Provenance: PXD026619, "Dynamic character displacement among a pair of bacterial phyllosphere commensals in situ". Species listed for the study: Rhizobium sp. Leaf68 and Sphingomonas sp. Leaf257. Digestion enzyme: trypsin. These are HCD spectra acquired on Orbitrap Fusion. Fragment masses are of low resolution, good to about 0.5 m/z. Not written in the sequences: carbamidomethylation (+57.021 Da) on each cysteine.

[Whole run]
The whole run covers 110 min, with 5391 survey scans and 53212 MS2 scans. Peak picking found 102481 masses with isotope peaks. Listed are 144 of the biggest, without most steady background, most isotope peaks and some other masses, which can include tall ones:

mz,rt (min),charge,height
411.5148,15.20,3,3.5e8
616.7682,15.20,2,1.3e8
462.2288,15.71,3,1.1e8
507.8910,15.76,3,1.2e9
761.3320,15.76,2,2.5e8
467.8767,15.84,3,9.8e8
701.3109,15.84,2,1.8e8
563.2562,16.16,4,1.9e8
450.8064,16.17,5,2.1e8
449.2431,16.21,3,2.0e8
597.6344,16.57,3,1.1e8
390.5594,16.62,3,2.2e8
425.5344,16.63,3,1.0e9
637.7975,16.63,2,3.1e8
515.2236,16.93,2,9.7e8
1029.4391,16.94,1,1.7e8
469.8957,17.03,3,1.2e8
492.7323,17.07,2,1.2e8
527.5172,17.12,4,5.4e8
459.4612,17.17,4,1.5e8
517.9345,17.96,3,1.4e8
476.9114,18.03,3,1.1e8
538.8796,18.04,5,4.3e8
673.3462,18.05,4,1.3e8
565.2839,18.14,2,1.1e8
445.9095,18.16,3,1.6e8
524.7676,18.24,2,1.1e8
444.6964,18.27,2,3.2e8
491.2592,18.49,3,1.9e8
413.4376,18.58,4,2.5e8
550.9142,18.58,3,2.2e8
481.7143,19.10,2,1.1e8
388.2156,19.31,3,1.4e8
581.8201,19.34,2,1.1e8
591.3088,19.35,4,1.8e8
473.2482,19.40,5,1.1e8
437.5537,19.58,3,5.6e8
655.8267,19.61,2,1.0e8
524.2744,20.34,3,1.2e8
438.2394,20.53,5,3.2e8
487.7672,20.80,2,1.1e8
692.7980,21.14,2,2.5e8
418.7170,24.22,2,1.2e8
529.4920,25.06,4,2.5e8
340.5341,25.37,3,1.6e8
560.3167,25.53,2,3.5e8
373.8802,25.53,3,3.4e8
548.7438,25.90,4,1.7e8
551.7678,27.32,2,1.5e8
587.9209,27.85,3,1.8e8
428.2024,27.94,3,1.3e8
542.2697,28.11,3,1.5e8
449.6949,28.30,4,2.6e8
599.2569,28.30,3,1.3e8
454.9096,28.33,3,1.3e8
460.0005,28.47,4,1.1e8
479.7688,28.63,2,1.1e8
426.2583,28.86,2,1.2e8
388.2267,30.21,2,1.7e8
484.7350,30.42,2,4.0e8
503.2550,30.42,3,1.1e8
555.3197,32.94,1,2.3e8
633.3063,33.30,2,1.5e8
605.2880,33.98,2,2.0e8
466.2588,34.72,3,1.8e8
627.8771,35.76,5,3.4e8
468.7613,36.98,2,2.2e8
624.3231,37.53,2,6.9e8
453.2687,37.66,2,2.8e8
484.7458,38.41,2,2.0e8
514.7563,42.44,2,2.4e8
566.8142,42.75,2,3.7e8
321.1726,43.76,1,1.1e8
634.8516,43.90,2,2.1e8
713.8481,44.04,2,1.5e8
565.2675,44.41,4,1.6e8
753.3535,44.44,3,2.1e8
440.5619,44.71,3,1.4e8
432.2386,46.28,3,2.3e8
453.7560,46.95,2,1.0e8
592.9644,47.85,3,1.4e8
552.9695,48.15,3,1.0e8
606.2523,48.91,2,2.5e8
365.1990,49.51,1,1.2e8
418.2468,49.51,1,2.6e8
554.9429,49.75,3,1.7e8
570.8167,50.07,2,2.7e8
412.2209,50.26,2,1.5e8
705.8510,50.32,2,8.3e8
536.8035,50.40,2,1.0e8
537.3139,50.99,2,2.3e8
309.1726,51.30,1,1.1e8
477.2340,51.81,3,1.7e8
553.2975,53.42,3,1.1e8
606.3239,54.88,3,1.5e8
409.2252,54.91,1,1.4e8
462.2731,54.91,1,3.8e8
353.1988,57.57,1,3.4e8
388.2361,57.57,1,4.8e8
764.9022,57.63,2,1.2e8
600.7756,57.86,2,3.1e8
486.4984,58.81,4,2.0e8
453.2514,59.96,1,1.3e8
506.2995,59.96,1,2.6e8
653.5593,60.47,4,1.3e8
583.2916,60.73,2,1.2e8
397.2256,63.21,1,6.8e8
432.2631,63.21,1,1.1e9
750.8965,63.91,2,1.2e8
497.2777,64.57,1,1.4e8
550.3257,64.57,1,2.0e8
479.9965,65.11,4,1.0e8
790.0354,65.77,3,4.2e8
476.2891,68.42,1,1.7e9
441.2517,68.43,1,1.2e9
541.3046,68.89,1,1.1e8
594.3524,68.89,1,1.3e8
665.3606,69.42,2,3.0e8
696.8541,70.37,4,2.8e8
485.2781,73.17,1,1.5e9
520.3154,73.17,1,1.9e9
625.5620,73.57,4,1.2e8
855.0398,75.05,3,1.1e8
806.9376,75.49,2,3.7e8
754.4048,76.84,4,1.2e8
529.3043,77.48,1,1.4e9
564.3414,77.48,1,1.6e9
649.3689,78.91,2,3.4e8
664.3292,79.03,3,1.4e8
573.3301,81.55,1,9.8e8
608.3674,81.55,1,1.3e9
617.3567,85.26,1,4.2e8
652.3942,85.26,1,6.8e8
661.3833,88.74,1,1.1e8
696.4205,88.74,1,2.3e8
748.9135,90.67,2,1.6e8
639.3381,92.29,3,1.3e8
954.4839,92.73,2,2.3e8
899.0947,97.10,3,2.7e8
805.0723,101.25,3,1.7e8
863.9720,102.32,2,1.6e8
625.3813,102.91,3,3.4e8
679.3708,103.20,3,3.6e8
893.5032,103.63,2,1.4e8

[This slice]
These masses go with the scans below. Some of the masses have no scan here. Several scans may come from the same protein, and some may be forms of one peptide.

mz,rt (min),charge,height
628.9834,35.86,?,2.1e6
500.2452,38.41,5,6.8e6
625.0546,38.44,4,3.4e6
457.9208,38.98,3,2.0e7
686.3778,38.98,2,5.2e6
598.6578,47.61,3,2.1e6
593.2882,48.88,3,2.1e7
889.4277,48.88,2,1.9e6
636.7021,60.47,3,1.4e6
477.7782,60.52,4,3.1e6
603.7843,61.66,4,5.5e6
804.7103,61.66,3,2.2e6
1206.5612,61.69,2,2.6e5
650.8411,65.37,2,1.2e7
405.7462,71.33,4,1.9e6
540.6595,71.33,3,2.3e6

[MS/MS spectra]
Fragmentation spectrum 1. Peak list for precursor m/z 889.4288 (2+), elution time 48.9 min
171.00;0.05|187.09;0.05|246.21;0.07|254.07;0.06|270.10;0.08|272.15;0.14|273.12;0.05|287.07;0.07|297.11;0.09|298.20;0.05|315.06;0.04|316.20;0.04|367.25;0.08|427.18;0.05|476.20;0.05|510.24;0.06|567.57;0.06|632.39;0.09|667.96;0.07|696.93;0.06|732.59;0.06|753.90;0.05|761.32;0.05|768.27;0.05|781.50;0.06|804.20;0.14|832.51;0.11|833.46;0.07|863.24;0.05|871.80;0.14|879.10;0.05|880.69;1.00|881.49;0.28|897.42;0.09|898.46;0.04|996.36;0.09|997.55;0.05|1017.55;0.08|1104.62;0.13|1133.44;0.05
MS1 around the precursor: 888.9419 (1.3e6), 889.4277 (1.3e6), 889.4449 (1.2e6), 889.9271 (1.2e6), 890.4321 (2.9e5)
Assignment: QWETESGKAEFNVPR - almost certain, 99%
Peak labels:
272.15: y2
287.07: a2
297.11: b2-H2O
315.06: b2
427.18: b3-NH3
632.39: y5
667.96: y12(2+)
732.59: y13(2+)
753.90: b13(2+)
761.32: b6
832.51: y7
833.46: y7 13C
880.69: prec-H2O(2+)
1017.55: y9
1104.62: y10

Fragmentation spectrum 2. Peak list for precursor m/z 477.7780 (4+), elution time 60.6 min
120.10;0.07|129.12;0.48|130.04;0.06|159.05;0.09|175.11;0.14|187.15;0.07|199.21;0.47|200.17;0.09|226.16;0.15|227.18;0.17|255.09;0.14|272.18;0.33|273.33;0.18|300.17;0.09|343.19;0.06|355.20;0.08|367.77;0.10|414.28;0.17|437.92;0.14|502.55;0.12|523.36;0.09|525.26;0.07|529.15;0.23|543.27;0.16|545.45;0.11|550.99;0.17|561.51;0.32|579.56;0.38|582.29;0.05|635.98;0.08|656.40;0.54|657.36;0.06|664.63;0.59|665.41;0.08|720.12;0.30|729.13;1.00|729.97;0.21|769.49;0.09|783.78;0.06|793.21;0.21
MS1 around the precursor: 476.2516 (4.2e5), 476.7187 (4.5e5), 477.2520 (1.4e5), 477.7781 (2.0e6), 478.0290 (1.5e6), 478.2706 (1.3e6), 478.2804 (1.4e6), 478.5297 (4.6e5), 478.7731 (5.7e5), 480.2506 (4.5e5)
Assignment: ILPKEGLGPETLDTLRR - almost certain, 99%
Peak labels:
175.11: y1
199.21: a2
227.18: b2
502.55: y8(2+)
529.15: y14(3+)
545.45: y4
550.99: y9(2+)
561.51: y15(3+)
579.56: y10(2+)
635.98: y11(2+)
664.63: y12(2+)
729.13: y13(2+)
793.21: y14(2+)

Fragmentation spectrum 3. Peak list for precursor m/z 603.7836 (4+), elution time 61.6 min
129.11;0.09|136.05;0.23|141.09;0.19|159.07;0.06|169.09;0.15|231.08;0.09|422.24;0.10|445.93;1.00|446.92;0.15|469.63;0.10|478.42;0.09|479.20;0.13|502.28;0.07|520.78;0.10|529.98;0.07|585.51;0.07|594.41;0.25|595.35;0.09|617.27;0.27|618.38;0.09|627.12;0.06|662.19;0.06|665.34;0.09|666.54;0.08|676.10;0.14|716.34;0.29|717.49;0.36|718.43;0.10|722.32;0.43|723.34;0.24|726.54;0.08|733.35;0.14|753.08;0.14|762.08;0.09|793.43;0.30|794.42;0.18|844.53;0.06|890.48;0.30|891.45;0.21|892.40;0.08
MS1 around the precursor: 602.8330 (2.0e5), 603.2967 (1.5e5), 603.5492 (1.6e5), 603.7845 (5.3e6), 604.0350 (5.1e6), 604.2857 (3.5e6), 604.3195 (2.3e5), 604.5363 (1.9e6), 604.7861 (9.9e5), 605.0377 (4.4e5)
Assignment: RDDDDVKITEYTAPAGGWGSMK - almost certain, 99%
Peak labels:
129.11: y1-H2O or a1
136.05: imm Y
159.07: imm W
422.24: y4
445.93: y9(2+)
502.28: b4
529.98: b9(2+)
594.41: b10(2+)
617.27: b5
618.38: b5 13C
665.34: y6
676.10: b11(2+) or y19(3+)
716.34: b6
717.49: b12-H2O(2+)
722.32: y7
723.34: y7 13C
726.54: b12(2+)
753.08: b13-H2O(2+) or y21(3+)
762.08: b13(2+)
793.43: y8
794.42: y8 13C
844.53: b7
890.48: y9
891.45: y9 13C

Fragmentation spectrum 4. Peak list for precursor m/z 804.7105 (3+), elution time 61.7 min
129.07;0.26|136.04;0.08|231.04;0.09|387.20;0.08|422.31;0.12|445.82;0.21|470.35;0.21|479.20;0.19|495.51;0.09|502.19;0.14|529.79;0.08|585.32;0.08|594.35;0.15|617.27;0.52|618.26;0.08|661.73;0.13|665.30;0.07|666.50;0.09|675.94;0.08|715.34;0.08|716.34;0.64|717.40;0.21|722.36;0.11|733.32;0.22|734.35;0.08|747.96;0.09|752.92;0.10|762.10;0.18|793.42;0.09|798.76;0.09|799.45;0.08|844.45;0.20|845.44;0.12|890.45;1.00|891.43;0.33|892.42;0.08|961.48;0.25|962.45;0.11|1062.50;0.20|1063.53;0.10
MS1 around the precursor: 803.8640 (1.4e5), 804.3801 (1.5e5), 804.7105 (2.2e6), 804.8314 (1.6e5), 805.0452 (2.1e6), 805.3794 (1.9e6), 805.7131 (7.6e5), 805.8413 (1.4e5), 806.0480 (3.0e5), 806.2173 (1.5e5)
The same neutral mass as scan 3, in a different charge state and at about the same time. The peaks in common include that scan's b10(2+), b13(2+), y4, y6, y7, y8, y9 and y9(2+).
Assignment: RDDDDVKITEYTAPAGGWGSMK - almost certain, 99%
Peak labels:
129.07: a1 or y1-H2O
136.04: imm Y
387.20: b3
422.31: y4
445.82: y9(2+)
502.19: b4
529.79: b9(2+)
594.35: b10(2+)
617.27: b5
618.26: b5 13C
665.30: y6
675.94: b11(2+)
716.34: b6
717.40: b6 13C
722.36: y7
752.92: b13-H2O(2+) or y21(3+)
762.10: b13(2+)
793.42: y8
798.76: prec-H2O(3+)
844.45: b7
845.44: b7 13C
890.45: y9
891.43: y9 13C
961.48: y10
962.45: y10 13C
1062.50: y11
1063.53: y11 13C

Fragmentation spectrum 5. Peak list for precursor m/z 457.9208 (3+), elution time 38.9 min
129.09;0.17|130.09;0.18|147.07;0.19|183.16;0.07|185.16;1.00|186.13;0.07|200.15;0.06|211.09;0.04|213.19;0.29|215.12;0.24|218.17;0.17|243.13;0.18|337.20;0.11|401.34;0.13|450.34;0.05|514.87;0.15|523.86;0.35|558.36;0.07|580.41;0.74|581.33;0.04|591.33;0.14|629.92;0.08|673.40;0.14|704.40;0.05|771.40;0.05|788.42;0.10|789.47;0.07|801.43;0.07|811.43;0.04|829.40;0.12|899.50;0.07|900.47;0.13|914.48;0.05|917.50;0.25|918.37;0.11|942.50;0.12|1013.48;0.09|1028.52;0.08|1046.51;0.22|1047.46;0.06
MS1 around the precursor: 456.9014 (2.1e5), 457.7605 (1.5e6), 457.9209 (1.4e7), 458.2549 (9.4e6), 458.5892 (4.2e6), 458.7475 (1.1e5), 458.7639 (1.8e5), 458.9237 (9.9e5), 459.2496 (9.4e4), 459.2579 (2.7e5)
Assignment: LVIEEDDRAIAK - almost certain, 99%
Peak labels:
129.09: y1-H2O
130.09: y1-NH3
147.07: y1
185.16: a2
200.15: y2-H2O
213.19: b2
218.17: y2
337.20: y6(2+)
450.34: y8-H2O(2+)
514.87: y9-H2O(2+)
523.86: y9(2+)
558.36: y5
580.41: y10(2+)
629.92: y11(2+)
673.40: y6
771.40: y7-NH3
788.42: y7
789.47: y7 13C
899.50: y8-H2O
900.47: y8-NH3
917.50: y8
918.37: y8 13C
942.50: a8
1028.52: y9-H2O
1046.51: y9
1047.46: y9 13C

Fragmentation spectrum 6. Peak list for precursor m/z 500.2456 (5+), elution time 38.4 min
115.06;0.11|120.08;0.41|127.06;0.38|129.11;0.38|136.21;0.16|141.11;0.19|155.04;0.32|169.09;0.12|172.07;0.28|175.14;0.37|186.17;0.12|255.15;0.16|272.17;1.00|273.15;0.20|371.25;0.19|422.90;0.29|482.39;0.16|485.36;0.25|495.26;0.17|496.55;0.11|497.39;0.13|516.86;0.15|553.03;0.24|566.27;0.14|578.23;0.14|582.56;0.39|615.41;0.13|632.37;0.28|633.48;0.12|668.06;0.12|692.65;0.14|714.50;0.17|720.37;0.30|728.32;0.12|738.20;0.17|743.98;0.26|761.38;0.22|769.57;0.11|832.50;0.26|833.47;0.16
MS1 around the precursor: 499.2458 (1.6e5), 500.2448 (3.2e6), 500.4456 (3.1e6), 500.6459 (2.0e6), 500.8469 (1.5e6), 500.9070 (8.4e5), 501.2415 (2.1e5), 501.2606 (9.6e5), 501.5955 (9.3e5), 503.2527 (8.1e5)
Relative to scan 1, the neutral mass is about 719.35 Da heavier. Recurring here: that scan's y2, y5, y7 and y12(2+).
Assignment: GNPASHRQWETESGKAEFNVPR - almost certain, 99%
Peak labels:
120.08: imm F
155.04: b2-NH3
172.07: b2
175.14: y1
186.17: y3(2+)
255.15: y2-NH3
272.17: y2
371.25: y3
485.36: y4
553.03: y10(2+)
582.56: b10(2+)
632.37: y5
633.48: y5 13C
668.06: y12(2+)
720.37: b7
743.98: y19(3+)
761.38: y6
769.57: b14(2+)
832.50: y7

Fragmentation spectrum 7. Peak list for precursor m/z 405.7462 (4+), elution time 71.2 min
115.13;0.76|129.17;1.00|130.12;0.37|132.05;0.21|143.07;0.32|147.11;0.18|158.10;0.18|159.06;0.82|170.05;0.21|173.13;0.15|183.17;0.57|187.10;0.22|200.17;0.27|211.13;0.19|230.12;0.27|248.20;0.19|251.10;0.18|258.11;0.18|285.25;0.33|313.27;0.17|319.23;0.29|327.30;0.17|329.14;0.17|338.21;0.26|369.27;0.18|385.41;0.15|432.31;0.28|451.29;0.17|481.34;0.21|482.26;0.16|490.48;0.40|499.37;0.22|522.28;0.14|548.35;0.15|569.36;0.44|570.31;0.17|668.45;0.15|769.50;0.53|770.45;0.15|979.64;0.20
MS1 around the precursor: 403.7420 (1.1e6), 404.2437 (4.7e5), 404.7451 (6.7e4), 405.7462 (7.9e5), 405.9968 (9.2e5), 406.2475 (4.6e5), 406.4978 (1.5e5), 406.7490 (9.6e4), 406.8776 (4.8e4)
Assignment: AAWAKLPITVHIATK - almost certain, 99%
Peak labels:
115.13: a2
129.17: y1-H2O
143.07: b2
147.11: y1
159.06: imm W
230.12: y2-H2O
248.20: y2
285.25: y5(2+)
319.23: y3
327.30: y9(3+)
329.14: b3
385.41: y7(2+)
432.31: y4
481.34: y9-H2O(2+)
490.48: y9(2+)
569.36: y5
570.31: y5 13C
668.45: y6
769.50: y7
770.45: y7 13C
979.64: y9

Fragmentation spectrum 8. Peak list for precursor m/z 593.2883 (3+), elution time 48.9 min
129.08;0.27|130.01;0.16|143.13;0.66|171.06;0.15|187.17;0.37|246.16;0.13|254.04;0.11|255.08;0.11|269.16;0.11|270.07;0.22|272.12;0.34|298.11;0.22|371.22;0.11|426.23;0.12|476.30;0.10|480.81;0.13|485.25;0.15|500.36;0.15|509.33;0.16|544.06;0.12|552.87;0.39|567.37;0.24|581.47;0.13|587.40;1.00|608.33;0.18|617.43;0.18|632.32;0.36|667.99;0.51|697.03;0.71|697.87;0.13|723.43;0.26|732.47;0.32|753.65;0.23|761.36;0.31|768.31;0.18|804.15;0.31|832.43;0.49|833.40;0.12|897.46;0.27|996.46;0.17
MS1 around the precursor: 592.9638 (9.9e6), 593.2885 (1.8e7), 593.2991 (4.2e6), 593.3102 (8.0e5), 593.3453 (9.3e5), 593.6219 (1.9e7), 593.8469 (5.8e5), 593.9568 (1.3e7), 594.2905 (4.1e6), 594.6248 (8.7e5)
The same neutral mass as scan 1, at another charge and at about the same time. Shared peaks include that scan's b13(2+), y2, y5, y7, y12(2+) and y13(2+).
Assignment: QWETESGKAEFNVPR - almost certain, 99%
Peak labels:
254.04: y2-H2O
272.12: y2
298.11: b2-NH3
371.22: y3
426.23: b3-H2O
480.81: y8(2+)
485.25: y4
500.36: b9-H2O(2+) or y9-H2O(2+)
509.33: b9(2+) or y9(2+)
552.87: y10(2+)
587.40: prec-H2O(3+)
608.33: y11-H2O(2+)
617.43: y11(2+)
632.32: y5
667.99: y12(2+)
723.43: y13-H2O(2+)
732.47: y13(2+)
753.65: b13(2+)
761.36: y6
832.43: y7
833.40: y7 13C

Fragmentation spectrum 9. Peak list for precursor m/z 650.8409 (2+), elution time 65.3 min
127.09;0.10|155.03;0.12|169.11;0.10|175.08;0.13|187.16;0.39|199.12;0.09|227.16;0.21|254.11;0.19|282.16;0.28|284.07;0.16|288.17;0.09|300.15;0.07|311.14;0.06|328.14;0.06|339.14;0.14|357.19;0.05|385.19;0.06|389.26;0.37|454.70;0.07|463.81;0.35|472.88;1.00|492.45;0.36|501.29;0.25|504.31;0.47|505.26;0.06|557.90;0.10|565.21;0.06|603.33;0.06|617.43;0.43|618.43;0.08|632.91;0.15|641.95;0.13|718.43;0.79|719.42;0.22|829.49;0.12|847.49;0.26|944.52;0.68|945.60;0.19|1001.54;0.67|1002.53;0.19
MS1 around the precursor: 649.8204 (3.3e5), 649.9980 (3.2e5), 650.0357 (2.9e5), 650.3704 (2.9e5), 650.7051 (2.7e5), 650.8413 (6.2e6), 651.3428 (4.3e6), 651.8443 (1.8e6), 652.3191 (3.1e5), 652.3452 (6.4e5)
Assignment: EGLGPETLDTLR - almost certain, 99%
Peak labels:
169.11: b2-H2O
175.08: y1
187.16: b2
282.16: b3-H2O
288.17: y2
300.15: b3
339.14: b4-H2O
357.19: b4
389.26: y3
463.81: y8-H2O(2+)
472.88: y8(2+)
492.45: y9-H2O(2+)
501.29: y9(2+)
504.31: y4
505.26: y4 13C
557.90: y10(2+)
565.21: b6-H2O
617.43: y5
618.43: y5 13C
641.95: prec-H2O(2+)
718.43: y6
719.42: y6 13C
829.49: y7-H2O
847.49: y7
944.52: y8
945.60: y8 13C
1001.54: y9
1002.53: y9 13C

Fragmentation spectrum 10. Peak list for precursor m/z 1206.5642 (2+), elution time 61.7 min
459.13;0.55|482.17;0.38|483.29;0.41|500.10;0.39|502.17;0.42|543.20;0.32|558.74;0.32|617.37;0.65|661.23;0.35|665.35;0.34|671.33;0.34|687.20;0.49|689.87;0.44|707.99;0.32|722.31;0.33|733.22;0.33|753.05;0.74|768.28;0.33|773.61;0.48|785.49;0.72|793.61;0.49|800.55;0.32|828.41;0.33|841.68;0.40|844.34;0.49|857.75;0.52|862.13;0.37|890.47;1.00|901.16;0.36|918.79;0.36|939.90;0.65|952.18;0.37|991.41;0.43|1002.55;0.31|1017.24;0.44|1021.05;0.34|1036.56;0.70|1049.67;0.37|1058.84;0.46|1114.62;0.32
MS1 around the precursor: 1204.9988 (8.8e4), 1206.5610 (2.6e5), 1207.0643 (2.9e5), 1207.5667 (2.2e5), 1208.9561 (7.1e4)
The same neutral mass as scan 4, at another charge and at about the same time. Shared peaks include scan 4's b4, b5, b7, y6, y7, y8 and y9.
Assignment: RDDDDVKITEYTAPAGGWGSMK - highly likely, 90%
Peak labels:
502.17: b4
617.37: b5
665.35: y6
722.31: y7
793.61: y8
844.34: b7
890.47: y9

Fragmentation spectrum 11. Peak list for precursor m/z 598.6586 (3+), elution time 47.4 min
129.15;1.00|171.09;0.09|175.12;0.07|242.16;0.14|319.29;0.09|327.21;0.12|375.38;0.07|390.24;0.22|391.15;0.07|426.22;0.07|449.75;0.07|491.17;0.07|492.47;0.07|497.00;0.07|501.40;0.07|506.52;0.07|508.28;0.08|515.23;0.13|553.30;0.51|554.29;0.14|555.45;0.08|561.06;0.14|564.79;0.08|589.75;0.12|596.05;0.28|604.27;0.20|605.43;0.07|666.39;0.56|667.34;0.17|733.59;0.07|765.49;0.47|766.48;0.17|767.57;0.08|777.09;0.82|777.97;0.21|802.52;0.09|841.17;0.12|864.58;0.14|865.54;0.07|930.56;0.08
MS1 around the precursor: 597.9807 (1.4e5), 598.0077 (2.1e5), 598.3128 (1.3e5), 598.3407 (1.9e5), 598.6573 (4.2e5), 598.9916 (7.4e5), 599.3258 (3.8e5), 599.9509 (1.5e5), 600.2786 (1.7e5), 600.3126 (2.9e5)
Assignment: LKSCDPTKVVLYASGR - almost certain, 99%
Peak labels:
175.12: y1
242.16: b2
319.29: y3
390.24: y4
391.15: y4 13C
497.00: y9(2+)
506.52: b9-H2O(2+)
515.23: b9(2+)
553.30: y5
554.29: y5 13C
561.06: y15(3+)
564.79: b10(2+)
596.05: y11(2+)
604.27: b5
605.43: b5 13C
666.39: y6
667.34: y6 13C
733.59: y13(2+)
765.49: y7
766.48: y7 13C
777.09: y14(2+)
802.52: b7
841.17: y15(2+)
864.58: y8
865.54: y8 13C
930.56: b8

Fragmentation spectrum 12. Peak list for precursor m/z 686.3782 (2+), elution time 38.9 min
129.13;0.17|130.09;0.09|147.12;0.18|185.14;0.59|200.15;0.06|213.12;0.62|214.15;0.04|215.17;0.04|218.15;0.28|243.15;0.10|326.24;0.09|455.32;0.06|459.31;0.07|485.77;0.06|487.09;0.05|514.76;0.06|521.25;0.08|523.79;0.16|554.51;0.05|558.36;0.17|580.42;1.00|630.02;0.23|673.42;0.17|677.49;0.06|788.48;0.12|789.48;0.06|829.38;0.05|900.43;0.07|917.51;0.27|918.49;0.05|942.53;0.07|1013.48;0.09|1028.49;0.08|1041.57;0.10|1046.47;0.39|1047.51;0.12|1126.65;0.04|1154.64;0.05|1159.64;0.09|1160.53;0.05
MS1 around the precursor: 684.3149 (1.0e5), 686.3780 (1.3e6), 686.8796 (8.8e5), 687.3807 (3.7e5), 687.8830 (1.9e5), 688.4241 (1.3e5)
Same neutral mass as scan 5, at another charge and at about the same time. Recurring here: that scan's y5, y6, y7, y8, y9, y9(2+), y10(2+) and y11(2+).
Assignment: LVIEEDDRAIAK - almost certain, 99%
Peak labels:
129.13: y1-H2O
147.12: y1
185.14: a2
200.15: y2-H2O
213.12: b2
218.15: y2
326.24: b3
455.32: b4
459.31: y8(2+)
485.77: b8(2+)
514.76: y9-H2O(2+)
521.25: b9(2+)
523.79: y9(2+)
558.36: y5
580.42: y10(2+)
630.02: y11(2+)
673.42: y6
677.49: prec-H2O(2+)
788.48: y7
789.48: y7 13C
900.43: y8-NH3
917.51: y8
918.49: y8 13C
942.53: a8
1013.48: a9
1028.49: y9-H2O
1041.57: b9
1046.47: y9
1047.51: y9 13C
1126.65: a10
1154.64: b10
1159.64: y10
1160.53: y10 13C

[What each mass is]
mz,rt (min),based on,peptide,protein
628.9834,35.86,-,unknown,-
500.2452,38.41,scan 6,GNPASHRQWETESGKAEFNVPR,a variant or close relative of FdhF/YdeP family oxidoreductase (A0ABU5LVE4)
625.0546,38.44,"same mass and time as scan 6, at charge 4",GNPASHRQWETESGKAEFNVPR,a variant or close relative of FdhF/YdeP family oxidoreductase (A0ABU5LVE4)
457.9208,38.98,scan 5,LVIEEDDRAIAK,a variant or close relative of FdhF/YdeP family oxidoreductase (A0ABU5LVE4)
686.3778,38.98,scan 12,LVIEEDDRAIAK,a variant or close relative of FdhF/YdeP family oxidoreductase (A0ABU5LVE4)
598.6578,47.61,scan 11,LKSCDPTKVVLYASGR,a variant or close relative of FdhF/YdeP family oxidoreductase (A0ABU5LVE4)
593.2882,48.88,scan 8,QWETESGKAEFNVPR,a variant or close relative of FdhF/YdeP family oxidoreductase (A0ABU5LVE4)
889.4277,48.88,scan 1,QWETESGKAEFNVPR,a variant or close relative of FdhF/YdeP family oxidoreductase (A0ABU5LVE4)
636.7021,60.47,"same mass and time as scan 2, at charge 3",ILPKEGLGPETLDTLRR,FdhF/YdeP family oxidoreductase (A0ABU5LVE4)
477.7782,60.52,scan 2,ILPKEGLGPETLDTLRR,FdhF/YdeP family oxidoreductase (A0ABU5LVE4)
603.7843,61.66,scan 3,RDDDDVKITEYTAPAGGWGSMK,FdhF/YdeP family oxidoreductase (A0ABU5LVE4)
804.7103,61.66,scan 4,RDDDDVKITEYTAPAGGWGSMK,FdhF/YdeP family oxidoreductase (A0ABU5LVE4)
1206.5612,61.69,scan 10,RDDDDVKITEYTAPAGGWGSMK,FdhF/YdeP family oxidoreductase (A0ABU5LVE4)
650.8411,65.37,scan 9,EGLGPETLDTLR,FdhF/YdeP family oxidoreductase (A0ABU5LVE4)
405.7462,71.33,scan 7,AAWAKLPITVHIATK,a variant or close relative of FdhF/YdeP family oxidoreductase (A0ABU5LVE4)
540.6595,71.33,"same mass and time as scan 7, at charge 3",AAWAKLPITVHIATK,a variant or close relative of FdhF/YdeP family oxidoreductase (A0ABU5LVE4)

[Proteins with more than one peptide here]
- Scans 1, 2, 3, 4, 5, 6, 7, 8, 9, 10, 11 and 12: 8 peptides of FdhF/YdeP family oxidoreductase (N4G62_17885, A0ABU5LVE4, Sphingomonas sanguinis) or of its close relatives.